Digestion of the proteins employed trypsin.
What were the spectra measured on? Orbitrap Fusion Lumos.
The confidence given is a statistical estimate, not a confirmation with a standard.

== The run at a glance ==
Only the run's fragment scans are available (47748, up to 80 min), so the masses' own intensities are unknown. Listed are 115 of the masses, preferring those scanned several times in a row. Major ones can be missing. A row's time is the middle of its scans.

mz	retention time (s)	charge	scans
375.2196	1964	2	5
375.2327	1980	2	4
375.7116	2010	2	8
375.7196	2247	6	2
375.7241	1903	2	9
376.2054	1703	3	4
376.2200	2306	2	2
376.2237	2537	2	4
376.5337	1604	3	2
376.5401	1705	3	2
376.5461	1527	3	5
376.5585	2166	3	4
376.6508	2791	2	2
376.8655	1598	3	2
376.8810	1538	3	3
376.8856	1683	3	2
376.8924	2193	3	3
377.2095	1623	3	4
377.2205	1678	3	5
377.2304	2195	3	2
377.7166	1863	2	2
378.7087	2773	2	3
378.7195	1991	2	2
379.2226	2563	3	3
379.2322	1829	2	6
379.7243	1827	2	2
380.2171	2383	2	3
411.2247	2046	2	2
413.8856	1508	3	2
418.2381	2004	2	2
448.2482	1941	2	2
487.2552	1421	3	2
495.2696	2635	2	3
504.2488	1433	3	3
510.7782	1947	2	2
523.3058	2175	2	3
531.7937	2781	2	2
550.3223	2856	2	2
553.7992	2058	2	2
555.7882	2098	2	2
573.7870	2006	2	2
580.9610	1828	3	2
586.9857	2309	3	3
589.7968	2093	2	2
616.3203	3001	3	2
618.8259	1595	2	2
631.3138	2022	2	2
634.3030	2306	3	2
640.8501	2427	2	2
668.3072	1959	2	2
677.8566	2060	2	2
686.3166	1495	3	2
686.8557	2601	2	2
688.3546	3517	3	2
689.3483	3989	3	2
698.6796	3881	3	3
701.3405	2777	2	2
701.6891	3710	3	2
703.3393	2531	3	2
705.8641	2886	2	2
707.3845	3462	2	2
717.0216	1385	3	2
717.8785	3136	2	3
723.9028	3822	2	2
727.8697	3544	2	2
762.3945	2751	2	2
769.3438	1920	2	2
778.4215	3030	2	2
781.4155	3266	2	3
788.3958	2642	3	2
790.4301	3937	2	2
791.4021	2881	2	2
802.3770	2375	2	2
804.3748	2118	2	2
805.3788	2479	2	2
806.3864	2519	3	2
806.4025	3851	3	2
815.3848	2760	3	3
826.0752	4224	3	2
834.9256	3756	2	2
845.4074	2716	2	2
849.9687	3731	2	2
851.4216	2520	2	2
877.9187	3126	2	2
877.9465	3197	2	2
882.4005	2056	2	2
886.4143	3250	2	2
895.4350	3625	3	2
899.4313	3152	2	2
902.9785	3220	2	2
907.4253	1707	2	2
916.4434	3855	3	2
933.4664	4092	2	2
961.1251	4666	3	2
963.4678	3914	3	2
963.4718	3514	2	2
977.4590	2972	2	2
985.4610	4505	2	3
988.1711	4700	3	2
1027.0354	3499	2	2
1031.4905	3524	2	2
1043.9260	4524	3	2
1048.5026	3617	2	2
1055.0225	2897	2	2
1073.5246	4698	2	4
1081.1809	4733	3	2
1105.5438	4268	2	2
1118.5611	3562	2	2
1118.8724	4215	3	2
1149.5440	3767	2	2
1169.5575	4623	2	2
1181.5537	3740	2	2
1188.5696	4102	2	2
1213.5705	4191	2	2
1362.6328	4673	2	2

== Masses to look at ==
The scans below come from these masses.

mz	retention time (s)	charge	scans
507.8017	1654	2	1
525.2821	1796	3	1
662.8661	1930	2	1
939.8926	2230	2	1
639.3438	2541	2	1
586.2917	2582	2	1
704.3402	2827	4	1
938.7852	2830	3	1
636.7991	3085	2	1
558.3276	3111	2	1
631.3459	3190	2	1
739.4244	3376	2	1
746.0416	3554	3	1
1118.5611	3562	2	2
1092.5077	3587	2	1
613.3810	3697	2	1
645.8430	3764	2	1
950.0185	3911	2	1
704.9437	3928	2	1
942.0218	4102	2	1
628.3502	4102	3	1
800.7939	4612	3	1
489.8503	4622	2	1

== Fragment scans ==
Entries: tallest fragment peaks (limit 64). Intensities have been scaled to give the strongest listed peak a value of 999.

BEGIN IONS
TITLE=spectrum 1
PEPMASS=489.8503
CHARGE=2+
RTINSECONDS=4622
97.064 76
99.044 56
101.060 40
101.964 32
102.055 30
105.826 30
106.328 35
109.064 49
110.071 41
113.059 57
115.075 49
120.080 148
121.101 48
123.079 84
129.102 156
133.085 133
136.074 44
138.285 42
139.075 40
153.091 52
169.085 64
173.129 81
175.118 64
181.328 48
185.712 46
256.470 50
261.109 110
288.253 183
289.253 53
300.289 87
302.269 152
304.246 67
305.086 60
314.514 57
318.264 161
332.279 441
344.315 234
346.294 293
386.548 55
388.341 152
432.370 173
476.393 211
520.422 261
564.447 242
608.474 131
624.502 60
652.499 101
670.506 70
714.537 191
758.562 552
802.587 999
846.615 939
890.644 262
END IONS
Plausible peptides: unassigned

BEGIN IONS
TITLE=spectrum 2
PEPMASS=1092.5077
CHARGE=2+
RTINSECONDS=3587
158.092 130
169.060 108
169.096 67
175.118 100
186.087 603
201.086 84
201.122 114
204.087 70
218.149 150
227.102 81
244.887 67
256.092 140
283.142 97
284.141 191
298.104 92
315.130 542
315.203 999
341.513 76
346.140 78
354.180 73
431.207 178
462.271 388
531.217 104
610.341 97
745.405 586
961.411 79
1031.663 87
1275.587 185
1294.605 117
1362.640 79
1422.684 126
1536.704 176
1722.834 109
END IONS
Plausible peptides: {"NAEFSVNFGSQEEPWFPAK": "99%"}
Labelled peaks:
a2	158.092
b2-17	169.060
int PA	169.096
b2	186.087
int AE	201.086
y2-17	201.122
y2	218.149
int EP	227.102
int PW	284.141
b3-17	298.104
b3	315.130
y3	315.203
int PWF	431.207
y4	462.271
b5-18	531.217
y6	745.405
y11	1275.587
y12	1422.684
y13	1536.704
y15	1722.834

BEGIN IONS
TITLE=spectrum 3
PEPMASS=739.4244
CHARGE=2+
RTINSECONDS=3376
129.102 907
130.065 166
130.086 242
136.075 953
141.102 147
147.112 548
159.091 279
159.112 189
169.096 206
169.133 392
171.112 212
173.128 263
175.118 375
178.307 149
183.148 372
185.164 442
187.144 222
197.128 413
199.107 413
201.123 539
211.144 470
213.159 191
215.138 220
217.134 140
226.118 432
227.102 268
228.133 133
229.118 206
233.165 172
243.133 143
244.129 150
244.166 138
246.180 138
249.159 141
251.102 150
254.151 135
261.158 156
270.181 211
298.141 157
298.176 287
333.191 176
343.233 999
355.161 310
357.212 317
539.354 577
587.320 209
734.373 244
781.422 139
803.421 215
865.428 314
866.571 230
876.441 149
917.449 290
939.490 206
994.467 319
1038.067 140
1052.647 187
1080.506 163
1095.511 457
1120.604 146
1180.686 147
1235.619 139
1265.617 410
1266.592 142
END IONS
Plausible peptides: {"APEQWTLIPVPVK": "99%"}
Labelled peaks:
y1-18	129.102
y1-17	130.086
a2	141.102
y1	147.112
imm(W)	159.091
b2	169.096
y2	246.180
b3	298.141
y3	343.233
int PEQ	355.161
y5	539.354
y8	866.571
b8	939.490
y9	1052.647

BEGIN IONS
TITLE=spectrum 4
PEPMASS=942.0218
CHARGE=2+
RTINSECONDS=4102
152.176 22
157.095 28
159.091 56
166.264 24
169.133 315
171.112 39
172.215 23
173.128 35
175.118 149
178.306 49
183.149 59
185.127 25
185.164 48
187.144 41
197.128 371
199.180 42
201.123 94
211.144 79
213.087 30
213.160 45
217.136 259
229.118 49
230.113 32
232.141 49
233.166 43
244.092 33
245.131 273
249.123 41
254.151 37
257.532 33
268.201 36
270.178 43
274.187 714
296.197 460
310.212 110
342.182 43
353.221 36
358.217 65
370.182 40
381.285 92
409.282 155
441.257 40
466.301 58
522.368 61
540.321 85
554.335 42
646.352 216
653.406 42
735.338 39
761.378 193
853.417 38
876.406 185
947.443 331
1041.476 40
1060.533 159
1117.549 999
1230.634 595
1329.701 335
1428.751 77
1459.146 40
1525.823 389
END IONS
Plausible peptides: {"LMLPVVIGLADDSVAN(+0.98)VR": "98%"}
Labelled peaks:
int PV-28	169.133
int IG	171.112
y1	175.118
int LP-28	183.149
int LA	185.127
int VI-28	185.164
int PV	197.128
int LP	211.144
int VI	213.160
a2	217.136
b2	245.131
y2	274.187
int PVV	296.197
int LPV	310.212
int MLP	342.182
b3	358.217
int LPVV	409.282
int MLPV	441.257
int PVVIG	466.301
b5	554.335
y6	646.352
b6	653.406
y7	761.378
y8	876.406
y9	947.443
y10	1060.533
y11	1117.549
y12	1230.634
y13	1329.701
y15	1525.823

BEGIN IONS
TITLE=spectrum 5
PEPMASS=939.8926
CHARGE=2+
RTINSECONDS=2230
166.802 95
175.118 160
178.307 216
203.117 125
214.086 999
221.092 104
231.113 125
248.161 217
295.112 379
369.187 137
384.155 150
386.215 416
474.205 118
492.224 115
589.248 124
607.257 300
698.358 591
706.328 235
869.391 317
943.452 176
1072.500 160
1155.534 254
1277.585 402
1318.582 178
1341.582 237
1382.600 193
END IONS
Plausible peptides: {"FM(+15.99)QDPM(+15.99)EVYVDDETK": "98%"}
Labelled peaks:
b2-64	231.113
y2	248.161
b2	295.112
y5-18	589.248
y5	607.257
y6	706.328
y7	869.391
y11-64	1277.585
y11	1341.582

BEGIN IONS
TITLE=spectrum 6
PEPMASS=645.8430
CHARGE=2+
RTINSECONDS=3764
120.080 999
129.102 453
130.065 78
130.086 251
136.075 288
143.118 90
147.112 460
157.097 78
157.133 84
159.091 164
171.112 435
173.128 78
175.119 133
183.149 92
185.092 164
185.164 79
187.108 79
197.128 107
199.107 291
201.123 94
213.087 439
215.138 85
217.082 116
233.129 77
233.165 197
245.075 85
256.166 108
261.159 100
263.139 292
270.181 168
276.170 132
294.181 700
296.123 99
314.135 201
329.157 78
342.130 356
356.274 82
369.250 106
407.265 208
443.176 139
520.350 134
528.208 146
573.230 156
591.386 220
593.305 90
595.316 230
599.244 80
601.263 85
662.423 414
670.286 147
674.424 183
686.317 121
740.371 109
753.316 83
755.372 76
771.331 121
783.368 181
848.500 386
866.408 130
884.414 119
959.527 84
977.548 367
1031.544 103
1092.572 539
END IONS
Plausible peptides: {"TPDEWAALIFK": "99%"}
Labelled peaks:
imm(F)	120.080
y1-18	129.102
y1-17	130.086
y1	147.112
imm(W)	159.091
a2	171.112
int PD-28	185.092
b2	199.107
int PD	213.087
int DE-28	217.082
int IF-28	233.165
int DE	245.075
int AAL	256.166
int IF	261.159
y2-18	276.170
y2	294.181
b3-18	296.123
b3	314.135
int PDE	342.130
int AALI	369.250
y3	407.265
b4	443.176
y4	520.350
int PDEW	528.208
y5	591.386
y10^2	595.316
int PDEWA	599.244
y6	662.423
int PDEWAA	670.286
b7-18	753.316
b7	771.331
y7	848.500
b8-18	866.408
b8	884.414
y8-18	959.527
y8	977.548
y9	1092.572

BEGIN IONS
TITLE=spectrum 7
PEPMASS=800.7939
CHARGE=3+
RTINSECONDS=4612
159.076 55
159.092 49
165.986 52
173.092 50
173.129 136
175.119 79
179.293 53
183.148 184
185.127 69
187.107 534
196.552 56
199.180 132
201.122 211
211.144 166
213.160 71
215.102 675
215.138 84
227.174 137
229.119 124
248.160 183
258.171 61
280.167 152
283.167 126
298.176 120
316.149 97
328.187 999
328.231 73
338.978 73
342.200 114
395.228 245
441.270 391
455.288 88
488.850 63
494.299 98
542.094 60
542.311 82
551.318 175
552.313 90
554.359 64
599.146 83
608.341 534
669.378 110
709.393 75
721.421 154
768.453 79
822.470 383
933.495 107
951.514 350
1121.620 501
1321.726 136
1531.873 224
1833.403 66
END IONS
Plausible peptides: {"DVLLLDVTPLSLGIETLGGVFTK": "99%"}
Labelled peaks:
int VT-28	173.129
int PL-28	183.148
a2	187.107
int LL-28	199.180
int VT	201.122
int PL	211.144
int VL	213.160
b2	215.102
int TL	215.138
int LL	227.174
int LD	229.119
y2	248.160
int VTP-18	280.167
int VTP	298.176
int DVT	316.149
b3	328.187
int LLD	342.200
y3	395.228
b4	441.270
int LLLD	455.288
y4	494.299
y5	551.318
y11-18^2	552.313
b5	554.359
y6	608.341
b6	669.378
y14-17^2	709.393
y7	721.421
b7	768.453
y8	822.470
y9-18	933.495
y9	951.514
y11	1121.620
y13	1321.726
y15	1531.873

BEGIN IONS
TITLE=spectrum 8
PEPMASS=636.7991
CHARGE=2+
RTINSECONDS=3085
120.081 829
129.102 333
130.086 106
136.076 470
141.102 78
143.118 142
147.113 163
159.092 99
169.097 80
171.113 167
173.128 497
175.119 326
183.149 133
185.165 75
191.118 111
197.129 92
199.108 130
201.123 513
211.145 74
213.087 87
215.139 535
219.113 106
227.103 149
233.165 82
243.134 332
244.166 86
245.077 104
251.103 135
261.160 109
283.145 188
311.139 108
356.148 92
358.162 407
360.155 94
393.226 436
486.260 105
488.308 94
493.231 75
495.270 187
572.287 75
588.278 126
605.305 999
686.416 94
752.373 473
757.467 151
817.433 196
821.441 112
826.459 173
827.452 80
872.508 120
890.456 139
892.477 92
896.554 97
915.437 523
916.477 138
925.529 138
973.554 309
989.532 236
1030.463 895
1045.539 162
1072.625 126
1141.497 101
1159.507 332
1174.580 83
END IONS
Plausible peptides: {"IEDYFPDFAR": "99%"}
Labelled peaks:
imm(F)	120.081
imm(Y)	136.076
y1	175.119
int FA-28	191.118
int PD	213.087
a2	215.139
int FA	219.113
b2	243.134
int ED	245.077
int YF-28	283.145
int YF	311.139
b3	358.162
int FPD	360.155
y3	393.226
y5-17	588.278
y5	605.305
y6	752.373
y7	915.437
y8	1030.463
y9-18	1141.497
y9	1159.507

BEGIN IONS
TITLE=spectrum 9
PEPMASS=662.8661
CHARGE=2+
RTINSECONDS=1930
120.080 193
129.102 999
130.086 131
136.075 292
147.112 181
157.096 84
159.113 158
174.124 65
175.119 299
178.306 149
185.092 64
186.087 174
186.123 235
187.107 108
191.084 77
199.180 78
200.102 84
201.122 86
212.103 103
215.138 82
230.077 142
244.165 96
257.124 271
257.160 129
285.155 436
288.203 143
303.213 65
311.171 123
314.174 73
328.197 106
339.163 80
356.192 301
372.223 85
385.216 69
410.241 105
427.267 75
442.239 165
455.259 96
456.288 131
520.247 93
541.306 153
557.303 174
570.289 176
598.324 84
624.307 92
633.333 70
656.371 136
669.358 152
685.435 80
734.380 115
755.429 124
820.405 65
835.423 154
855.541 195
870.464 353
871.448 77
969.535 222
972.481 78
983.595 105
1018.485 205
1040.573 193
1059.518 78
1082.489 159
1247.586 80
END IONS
Plausible peptides: {"VGQAVDVVGQAGKP": "99%"}
Labelled peaks:
a2	129.102
b2	157.096
y2	244.165
int GQA	257.124
a3	257.160
b3	285.155
a4	328.197
b4-17	339.163
b4	356.192
y4	372.223
int QAGK	385.216
a5	427.267
b5	455.259
y6	557.303
b6	570.289
y7	656.371
b7	669.358
y9	870.464
y10	969.535
y11	1040.573

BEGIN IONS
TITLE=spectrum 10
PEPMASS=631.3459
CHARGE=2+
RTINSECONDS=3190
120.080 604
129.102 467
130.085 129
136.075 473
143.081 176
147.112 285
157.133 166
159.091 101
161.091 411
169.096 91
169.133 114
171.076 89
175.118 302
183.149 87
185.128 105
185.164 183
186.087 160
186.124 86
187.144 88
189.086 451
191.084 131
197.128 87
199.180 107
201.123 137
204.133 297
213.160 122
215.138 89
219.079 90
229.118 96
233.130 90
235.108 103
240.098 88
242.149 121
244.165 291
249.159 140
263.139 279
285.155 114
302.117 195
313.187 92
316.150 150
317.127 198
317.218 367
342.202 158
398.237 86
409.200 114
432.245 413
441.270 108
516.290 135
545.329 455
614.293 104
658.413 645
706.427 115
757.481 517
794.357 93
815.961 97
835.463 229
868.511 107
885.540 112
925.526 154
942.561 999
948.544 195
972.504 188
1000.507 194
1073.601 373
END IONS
Plausible peptides: {"TSMGQVLLDLGK": "85%", "TSMGQVLIDLGK": "15%"}
Leucine and isoleucine cannot be told apart here.
Labelled peaks (top candidate):
y1-18	129.102
y1-17	130.085
y1	147.112
a2	161.091
b2-18	171.076
int VL-28	185.164
int GQ	186.087
y2-18	186.124
b2	189.086
int SM-28	191.084
int LD-28	201.123
y2	204.133
int VL	213.160
int SM	219.079
int LD	229.118
int GQV	285.155
b3-18	302.117
int MGQ	317.127
y3	317.218
int LLD	342.202
int GQVL	398.237
y4	432.245
int VLLD	441.270
y5	545.329
y6	658.413
y7	757.481
y8-17	868.511
y8	885.540
y9-17	925.526
y9	942.561
y10	1073.601

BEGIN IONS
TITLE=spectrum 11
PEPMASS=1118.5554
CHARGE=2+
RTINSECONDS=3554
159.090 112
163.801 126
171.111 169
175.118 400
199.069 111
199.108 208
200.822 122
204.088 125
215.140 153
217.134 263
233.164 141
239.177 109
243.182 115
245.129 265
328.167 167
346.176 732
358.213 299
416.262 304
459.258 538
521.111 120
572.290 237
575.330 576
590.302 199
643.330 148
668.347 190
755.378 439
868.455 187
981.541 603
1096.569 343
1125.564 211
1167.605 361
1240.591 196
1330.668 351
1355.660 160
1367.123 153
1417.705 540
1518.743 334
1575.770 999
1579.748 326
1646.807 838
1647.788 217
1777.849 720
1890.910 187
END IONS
Plausible peptides: {"TPFLMAGTSYADLLSHDIQR": "99%"}
Labelled peaks:
a2	171.111
y1	175.118
b2	199.108
int PF-28	217.134
int PF	245.129
b3-18	328.167
b3	346.176
int PFL	358.213
y3	416.262
b4	459.258
b5-18	572.290
b5	590.302
b6-18	643.330
y5	668.347
y6	755.378
y7	868.455
y8	981.541
y9	1096.569
y10	1167.605
y11	1330.668
y12	1417.705
y13	1518.743
y14	1575.770
y15	1646.807
y16	1777.849
y17	1890.910

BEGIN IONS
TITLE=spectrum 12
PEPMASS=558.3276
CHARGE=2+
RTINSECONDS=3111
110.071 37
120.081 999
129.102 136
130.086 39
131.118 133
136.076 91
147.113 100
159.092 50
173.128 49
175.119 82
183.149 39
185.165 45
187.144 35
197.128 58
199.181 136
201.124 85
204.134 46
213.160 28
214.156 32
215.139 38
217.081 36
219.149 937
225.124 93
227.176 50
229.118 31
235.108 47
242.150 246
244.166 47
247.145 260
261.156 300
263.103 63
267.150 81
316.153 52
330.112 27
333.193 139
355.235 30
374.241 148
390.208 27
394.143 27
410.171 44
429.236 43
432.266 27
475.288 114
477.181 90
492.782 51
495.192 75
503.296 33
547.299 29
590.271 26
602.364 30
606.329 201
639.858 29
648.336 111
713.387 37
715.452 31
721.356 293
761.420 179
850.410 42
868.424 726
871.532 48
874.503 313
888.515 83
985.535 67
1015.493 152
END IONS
Plausible peptides: {"LQILSEVWK": "90%"}
Labelled peaks:
y1-18	129.102
y1-17	130.086
y1	147.113
imm(W)	159.092
a2	214.156
b2-17	225.124
b2	242.150
int SEV	316.153
y2	333.193
b3	355.235
int LSEV	429.236
y8-18^2	492.782
y5	648.336
y6	761.420
y7	874.503
y8-17	985.535

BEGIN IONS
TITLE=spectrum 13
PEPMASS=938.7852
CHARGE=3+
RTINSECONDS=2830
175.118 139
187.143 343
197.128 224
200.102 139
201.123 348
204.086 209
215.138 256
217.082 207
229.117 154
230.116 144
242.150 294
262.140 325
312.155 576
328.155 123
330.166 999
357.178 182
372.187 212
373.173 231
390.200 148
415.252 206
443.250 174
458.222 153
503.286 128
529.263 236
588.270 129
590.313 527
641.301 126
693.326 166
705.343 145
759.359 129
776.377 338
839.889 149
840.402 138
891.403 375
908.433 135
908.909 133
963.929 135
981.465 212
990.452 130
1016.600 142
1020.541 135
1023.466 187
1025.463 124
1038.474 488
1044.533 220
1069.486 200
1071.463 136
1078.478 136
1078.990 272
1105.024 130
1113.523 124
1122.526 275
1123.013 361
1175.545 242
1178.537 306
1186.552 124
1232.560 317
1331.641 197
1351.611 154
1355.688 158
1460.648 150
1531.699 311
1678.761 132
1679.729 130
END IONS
Plausible peptides: {"ITDLQAQTQHFAEVGHFDADSLQDK": "99%"}
Labelled peaks:
a2	187.143
b2-18	197.128
int QA	200.102
int SL	201.123
b2	215.138
int TD	217.082
int DL	229.117
int LQ	242.150
y2	262.140
b3-18	312.155
b3	330.166
int DLQ	357.178
y3-18	372.187
y3-17	373.173
y3	390.200
a4	415.252
b4	443.250
int TDLQ	458.222
y4	503.286
y10^2	588.270
y5	590.313
y6	705.343
y7-17	759.359
y7	776.377
y15^2	839.889
y8	891.403
y16^2	908.433
y17-17^2	963.929
y9	1038.474
y19-17^2	1078.478
y20-18^2	1113.523
y20^2	1122.526
y10	1175.545
y21^2	1186.552
y11	1232.560
y12	1331.641
y13	1460.648
y14	1531.699
y15	1678.761

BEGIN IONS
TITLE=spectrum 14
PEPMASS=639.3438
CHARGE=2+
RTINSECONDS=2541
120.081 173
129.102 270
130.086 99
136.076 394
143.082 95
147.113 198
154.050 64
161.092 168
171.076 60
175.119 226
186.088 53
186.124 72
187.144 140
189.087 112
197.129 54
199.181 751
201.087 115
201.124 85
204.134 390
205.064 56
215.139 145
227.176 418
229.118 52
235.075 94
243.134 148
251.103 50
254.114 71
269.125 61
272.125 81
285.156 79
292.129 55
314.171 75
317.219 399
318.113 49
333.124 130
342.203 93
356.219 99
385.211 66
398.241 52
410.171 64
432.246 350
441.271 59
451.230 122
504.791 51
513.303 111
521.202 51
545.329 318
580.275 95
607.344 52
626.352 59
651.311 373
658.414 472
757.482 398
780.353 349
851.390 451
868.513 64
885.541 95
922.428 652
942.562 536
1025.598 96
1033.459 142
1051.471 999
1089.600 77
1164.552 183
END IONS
Compared with scan 10, this peptide measures about 16.00 Da heavier. Shared peaks include that scan's y2, y3, y4, y5, y6, y7, y8 and y9. Moved by the same mass: scan 10's y10 to 1089.600.
Plausible peptides: {"TSM(+15.99)GQVLLDLGK": "85%", "TSM(+15.99)GQVLIDLGK": "15%"}
Leucine and isoleucine cannot be told apart here.
Labelled peaks (top candidate):
y1-18	129.102
y1-17	130.086
y1	147.113
a2	161.092
b2-18	171.076
y2-18	186.124
b2	189.087
y2	204.134
b3-64	272.125
int GQV	285.156
y3	317.219
b3-18	318.113
int M(+15.99)GQ	333.124
int LLD	342.203
int GQVL	398.241
y4	432.246
int VLLD	441.271
b5	521.202
y5	545.329
precursor-64^2	607.344
y6	658.414
y7	757.482
y8-17	868.513
y8	885.541
y9	942.562
y10-64	1025.598
y10	1089.600

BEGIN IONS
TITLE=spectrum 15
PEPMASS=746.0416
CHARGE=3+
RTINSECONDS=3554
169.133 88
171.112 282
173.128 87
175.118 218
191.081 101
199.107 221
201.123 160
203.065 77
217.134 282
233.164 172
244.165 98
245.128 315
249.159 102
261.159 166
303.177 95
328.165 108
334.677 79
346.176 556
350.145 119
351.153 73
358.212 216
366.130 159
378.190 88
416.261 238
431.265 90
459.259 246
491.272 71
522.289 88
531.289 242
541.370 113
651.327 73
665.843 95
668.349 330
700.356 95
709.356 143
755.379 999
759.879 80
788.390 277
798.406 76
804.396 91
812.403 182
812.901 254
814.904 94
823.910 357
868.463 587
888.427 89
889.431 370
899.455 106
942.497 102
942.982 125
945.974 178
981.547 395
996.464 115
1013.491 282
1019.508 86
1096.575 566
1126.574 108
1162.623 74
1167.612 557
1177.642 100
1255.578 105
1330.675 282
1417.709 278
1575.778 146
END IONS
The same neutral mass as scan 11, at another charge and at about the same time. Recurring here: scan 11's y6, y7, y8, y9, y10, y11, y12 and y14.
Plausible peptides: {"TPFLMAGTSYADLLSHDIQR": "99%"}
Labelled peaks:
a2	171.112
int LS-28	173.128
y1	175.118
b2	199.107
int LS	201.123
int PF-28	217.134
int FL-28	233.164
int PF	245.128
int FL	261.159
y2	303.177
b3-18	328.165
y5^2	334.677
b3	346.176
int PFL	358.212
y6^2	378.190
y3	416.261
a4	431.265
b4	459.259
y8^2	491.272
y4	531.289
y5-17	651.327
y11^2	665.843
y5	668.349
b7-18	700.356
y12^2	709.356
y6	755.379
y13^2	759.879
y14^2	788.390
y15-18^2	814.904
y15^2	823.910
y7	868.463
b9-18	888.427
y16^2	889.431
y17^2	945.974
y8	981.547
y18^2	1019.508
y9	1096.575
y10	1167.612
b12	1255.578
y11	1330.675
y12	1417.709
y14	1575.778

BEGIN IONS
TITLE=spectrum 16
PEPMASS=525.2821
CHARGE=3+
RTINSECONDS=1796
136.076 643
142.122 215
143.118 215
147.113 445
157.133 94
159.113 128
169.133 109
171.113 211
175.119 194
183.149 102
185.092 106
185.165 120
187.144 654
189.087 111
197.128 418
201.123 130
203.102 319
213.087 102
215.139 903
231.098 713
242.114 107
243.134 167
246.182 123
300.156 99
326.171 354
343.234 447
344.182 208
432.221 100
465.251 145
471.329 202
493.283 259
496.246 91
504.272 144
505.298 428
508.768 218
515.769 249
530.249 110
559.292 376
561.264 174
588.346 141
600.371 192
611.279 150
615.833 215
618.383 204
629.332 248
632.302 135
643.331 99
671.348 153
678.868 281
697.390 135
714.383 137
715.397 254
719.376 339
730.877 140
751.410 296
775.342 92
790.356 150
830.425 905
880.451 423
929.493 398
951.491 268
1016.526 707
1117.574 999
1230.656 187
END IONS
Plausible peptides: {"ITEITSVDDEKPVK": "99%"}
Labelled peaks:
y1	147.113
a2	187.144
int TS	189.087
b2-18	197.128
int TE-28	203.102
int TE-18	213.087
b2	215.139
int TE	231.098
int EI	243.134
y2	246.182
b3-18	326.171
y3	343.234
b3	344.182
y8^2	465.251
y4	471.329
y9^2	508.768
y10^2	559.292
y5	600.371
y11^2	615.833
y12-18^2	671.348
y6-18	697.390
y6	715.397
y13^2	730.877
y7	830.425
y8	929.493
y9	1016.526
y10	1117.574
y11	1230.656

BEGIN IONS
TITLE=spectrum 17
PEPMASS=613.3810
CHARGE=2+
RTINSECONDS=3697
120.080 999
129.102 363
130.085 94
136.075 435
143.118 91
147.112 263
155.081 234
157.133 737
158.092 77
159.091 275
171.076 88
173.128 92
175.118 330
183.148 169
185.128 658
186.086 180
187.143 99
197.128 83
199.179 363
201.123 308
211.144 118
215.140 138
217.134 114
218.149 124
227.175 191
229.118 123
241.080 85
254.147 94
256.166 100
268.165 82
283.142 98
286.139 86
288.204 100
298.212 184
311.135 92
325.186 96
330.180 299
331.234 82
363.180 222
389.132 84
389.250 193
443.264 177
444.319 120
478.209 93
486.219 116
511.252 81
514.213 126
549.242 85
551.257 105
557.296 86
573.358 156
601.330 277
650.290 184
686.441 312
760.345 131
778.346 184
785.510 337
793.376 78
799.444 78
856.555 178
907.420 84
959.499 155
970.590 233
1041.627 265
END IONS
Plausible peptides: {"ALANAVIELLAK": "99%"}
Labelled peaks:
y1-18	129.102
y1-17	130.085
y1	147.112
a2	157.133
b2	185.128
y2-17	201.123
y2	218.149
b3	256.166
int LLA	298.212
y3	331.234
y4	444.319
y5	573.358
y6	686.441
y7	785.510
y8	856.555
y9	970.590
y10	1041.627

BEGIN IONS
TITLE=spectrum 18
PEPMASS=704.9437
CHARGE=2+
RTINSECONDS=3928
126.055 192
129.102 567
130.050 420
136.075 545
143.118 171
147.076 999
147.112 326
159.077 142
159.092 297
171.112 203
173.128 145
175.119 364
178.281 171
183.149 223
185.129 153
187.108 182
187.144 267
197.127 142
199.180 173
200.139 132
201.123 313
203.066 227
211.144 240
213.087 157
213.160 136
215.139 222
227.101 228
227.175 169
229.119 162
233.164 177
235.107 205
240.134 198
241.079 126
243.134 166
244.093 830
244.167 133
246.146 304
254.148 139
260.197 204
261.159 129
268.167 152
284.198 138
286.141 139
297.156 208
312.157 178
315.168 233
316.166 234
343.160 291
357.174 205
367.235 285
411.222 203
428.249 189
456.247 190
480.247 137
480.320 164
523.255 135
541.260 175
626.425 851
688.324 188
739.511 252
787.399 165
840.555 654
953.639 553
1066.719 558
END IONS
Plausible peptides: {"GDAVLITLPLGVLK": "99%"}
Labelled peaks:
y1-18	129.102
y1	147.112
b3	244.093
y2	260.197
int PLG	268.167
int AVL	284.198
int DAV	286.141
a4	315.168
b4	343.160
int PLGV	367.235
a5	428.249
b5	456.247
int PLGVL	480.320
y6	626.425
y7	739.511
y8	840.555
y9	953.639
y10	1066.719

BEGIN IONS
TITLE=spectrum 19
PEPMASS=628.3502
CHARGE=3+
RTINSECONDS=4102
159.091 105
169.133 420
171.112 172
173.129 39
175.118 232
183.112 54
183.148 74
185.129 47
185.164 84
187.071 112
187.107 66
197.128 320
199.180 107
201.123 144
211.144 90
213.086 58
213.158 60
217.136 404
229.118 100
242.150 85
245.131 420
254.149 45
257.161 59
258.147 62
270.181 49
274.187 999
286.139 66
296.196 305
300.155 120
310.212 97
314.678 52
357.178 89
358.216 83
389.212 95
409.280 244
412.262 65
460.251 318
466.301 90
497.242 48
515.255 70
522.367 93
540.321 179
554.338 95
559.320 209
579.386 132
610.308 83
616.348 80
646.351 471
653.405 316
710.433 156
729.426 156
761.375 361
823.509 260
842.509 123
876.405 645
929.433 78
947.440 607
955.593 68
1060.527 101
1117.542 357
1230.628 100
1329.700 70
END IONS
The same neutral mass as scan 4, at another charge and at about the same time. Recurring here: that scan's y6, y7, y8, y9, y10, y11, y12 and y13.
Plausible peptides: {"LMLPVVIGLADDSVAN(+0.98)VR": "99%"}
Labelled peaks:
int PV-28	169.133
int IG	171.112
y1	175.118
int LP-28	183.148
int LA	185.129
int VI-28	185.164
int AD	187.071
int SV	187.107
int PV	197.128
int LP	211.144
int VI	213.158
a2	217.136
int GLA	242.150
b2	245.131
y2-17	257.161
int SVA	258.147
int VIG	270.181
y2	274.187
int VAN(+0.98)	286.139
int PVV	296.196
int LAD	300.155
int LPV	310.212
y6-18^2	314.678
int GLAD	357.178
b3	358.216
y3	389.212
int LPVV	409.280
y4	460.251
int PVVIG	466.301
b5	554.338
y5	559.320
int PVVIGL	579.386
y6	646.351
b6	653.405
y7	761.375
b8	823.509
y8	876.405
y9-18	929.433
y9	947.440
y10	1060.527
y11	1117.542
y12	1230.628
y13	1329.700

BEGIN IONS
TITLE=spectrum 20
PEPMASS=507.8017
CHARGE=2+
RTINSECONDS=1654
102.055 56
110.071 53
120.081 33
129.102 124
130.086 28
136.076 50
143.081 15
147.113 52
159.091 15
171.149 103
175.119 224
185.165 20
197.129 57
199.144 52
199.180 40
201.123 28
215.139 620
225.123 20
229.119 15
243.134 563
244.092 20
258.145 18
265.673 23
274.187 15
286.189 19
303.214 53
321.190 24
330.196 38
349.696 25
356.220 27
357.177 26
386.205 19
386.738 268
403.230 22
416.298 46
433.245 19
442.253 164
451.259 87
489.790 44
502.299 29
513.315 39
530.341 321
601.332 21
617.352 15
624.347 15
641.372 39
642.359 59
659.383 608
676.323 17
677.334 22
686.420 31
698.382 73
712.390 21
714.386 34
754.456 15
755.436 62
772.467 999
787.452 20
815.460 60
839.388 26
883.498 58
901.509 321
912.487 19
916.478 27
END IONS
Plausible peptides: {"IEIENLRK": "99%"}
Labelled peaks:
imm(E)	102.055
y1-18	129.102
y1-17	130.086
y1	147.113
a2	215.139
b2-18	225.123
b2	243.134
int EN	244.092
y4^2	265.673
y2-17	286.189
y2	303.214
y5-18^2	321.190
y5^2	330.196
b3	356.220
int IEN	357.177
y6^2	386.738
y3	416.298
y7-18^2	442.253
y7^2	451.259
y4-17	513.315
y4	530.341
y5-18	641.372
y5-17	642.359
y5	659.383
b6	712.390
y6-18	754.456
y6-17	755.436
y6	772.467
y7-18	883.498
y7	901.509

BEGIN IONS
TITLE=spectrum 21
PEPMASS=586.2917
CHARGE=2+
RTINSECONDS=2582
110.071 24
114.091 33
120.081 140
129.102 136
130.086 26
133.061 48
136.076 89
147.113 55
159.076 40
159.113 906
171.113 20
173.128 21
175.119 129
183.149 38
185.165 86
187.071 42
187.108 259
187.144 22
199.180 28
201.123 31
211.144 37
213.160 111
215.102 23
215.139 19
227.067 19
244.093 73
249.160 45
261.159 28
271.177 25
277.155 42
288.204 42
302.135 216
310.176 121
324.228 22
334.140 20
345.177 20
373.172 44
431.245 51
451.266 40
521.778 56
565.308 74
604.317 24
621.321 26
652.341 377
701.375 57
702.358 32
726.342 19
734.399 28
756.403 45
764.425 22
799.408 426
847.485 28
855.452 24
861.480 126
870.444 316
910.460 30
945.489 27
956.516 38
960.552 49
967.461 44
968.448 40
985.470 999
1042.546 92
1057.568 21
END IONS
Plausible peptides: {"SVDAFSNYLR": "99%"}
Labelled peaks:
imm(F)	120.081
imm(Y)	136.076
int DA-28	159.076
a2	159.113
y1	175.119
int DA	187.071
b2	187.108
int VD	215.102
int YL-28	249.160
y2-17	271.177
int YL	277.155
y2	288.204
b3	302.135
int DAF	334.140
a4	345.177
b4	373.172
y3	451.266
y4	565.308
y5	652.341
y6	799.408
y7	870.444
y8-18	967.461
y8-17	968.448
y8	985.470

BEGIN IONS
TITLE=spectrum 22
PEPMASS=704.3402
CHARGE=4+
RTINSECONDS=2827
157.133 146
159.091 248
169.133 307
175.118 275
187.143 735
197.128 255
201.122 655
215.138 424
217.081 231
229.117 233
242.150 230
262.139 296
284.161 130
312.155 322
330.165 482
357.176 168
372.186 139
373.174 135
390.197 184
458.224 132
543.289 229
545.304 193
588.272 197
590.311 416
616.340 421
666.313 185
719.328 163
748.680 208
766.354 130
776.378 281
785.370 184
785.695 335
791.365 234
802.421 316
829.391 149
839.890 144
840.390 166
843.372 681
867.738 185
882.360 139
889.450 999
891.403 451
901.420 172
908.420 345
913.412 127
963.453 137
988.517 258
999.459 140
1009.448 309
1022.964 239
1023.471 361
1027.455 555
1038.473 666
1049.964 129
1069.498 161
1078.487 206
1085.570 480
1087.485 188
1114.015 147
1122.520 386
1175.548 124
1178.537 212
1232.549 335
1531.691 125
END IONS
The same neutral mass as scan 13, at another charge and at about the same time. The peaks in common include scan 13's y8, y9, y10^2, y11, y14, y15^2, y16^2 and y20^2.
Plausible peptides: {"ITDLQAQTQHFAEVGHFDADSLQDK": "99%"}
Labelled peaks:
a2	187.143
b2-18	197.128
int SL	201.122
b2	215.138
int TD	217.081
int DL	229.117
int LQ	242.150
y2	262.139
b3-18	312.155
b3	330.165
int DLQ	357.176
y3-18	372.186
y3-17	373.174
y3	390.197
int TDLQ	458.224
y10^2	588.272
y5	590.311
y12^2	666.313
y20^3	748.680
y14^2	766.354
y7	776.378
y21^3	791.365
y15^2	839.890
y15^2+i	840.390
y8	891.403
y16^2	908.420
y18^2	1022.964
y18^2+i	1023.471
y9	1038.473
y19-17^2	1078.487
y20-17^2	1114.015
y20^2	1122.520
y11	1232.549
y14	1531.691

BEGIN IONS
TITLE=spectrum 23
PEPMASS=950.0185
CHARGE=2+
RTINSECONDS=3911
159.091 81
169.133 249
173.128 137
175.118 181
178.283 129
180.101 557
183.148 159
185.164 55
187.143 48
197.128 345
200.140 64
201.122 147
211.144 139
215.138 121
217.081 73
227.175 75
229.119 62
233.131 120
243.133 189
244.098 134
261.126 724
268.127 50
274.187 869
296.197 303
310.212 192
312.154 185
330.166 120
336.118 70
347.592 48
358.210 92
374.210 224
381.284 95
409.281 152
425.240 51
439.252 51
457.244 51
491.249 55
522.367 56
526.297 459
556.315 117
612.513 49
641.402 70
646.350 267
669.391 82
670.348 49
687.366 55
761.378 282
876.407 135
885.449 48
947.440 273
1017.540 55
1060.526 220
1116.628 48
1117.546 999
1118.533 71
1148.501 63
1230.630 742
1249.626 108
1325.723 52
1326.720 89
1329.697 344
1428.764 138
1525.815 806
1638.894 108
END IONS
Relative to scan 4, this peptide measures about 15.99 Da heavier. The peaks in common include that scan's y7, y8, y9, y10, y11, y12, y13 and y15. Moved by the same mass: scan 4's b2 to 261.126, b3 to 374.210.
Plausible peptides: {"LM(+15.99)LPVVIGLADDSVAN(+0.98)VR": "99%"}
Labelled peaks:
y1	175.118
int LP-28	183.148
b2-64	197.128
int LP	211.144
a2	233.131
b2	261.126
y2	274.187
int PVV	296.197
b3-64	310.212
b3	374.210
int LPVV	409.281
int M(+15.99)LPV	457.244
y6	646.350
y7	761.378
y8	876.407
y9	947.440
y10	1060.526
y11	1117.546
y12	1230.630
y13	1329.697
y14	1428.764
y15	1525.815
y16	1638.894

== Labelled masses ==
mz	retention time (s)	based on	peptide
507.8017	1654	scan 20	IEIENLRK
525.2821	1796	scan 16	ITEITSVDDEKPVK
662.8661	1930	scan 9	VGQAVDVVGQAGKP
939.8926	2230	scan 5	FM(+15.99)QDPM(+15.99)EVYVDDETK
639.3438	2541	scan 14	TSM(+15.99)GQVLLDLGK
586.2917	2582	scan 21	SVDAFSNYLR
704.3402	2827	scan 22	ITDLQAQTQHFAEVGHFDADSLQDK
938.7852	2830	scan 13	ITDLQAQTQHFAEVGHFDADSLQDK
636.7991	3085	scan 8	IEDYFPDFAR
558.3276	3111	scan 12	LQILSEVWK
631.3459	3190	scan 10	TSMGQVLLDLGK
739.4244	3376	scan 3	APEQWTLIPVPVK
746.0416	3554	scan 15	TPFLMAGTSYADLLSHDIQR
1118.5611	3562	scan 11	TPFLMAGTSYADLLSHDIQR
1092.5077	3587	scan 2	NAEFSVNFGSQEEPWFPAK
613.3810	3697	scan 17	ALANAVIELLAK
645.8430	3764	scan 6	TPDEWAALIFK
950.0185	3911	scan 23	LM(+15.99)LPVVIGLADDSVAN(+0.98)VR
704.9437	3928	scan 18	GDAVLITLPLGVLK
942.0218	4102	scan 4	LMLPVVIGLADDSVAN(+0.98)VR
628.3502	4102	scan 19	LMLPVVIGLADDSVAN(+0.98)VR
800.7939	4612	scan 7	DVLLLDVTPLSLGIETLGGVFTK
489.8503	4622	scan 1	unknown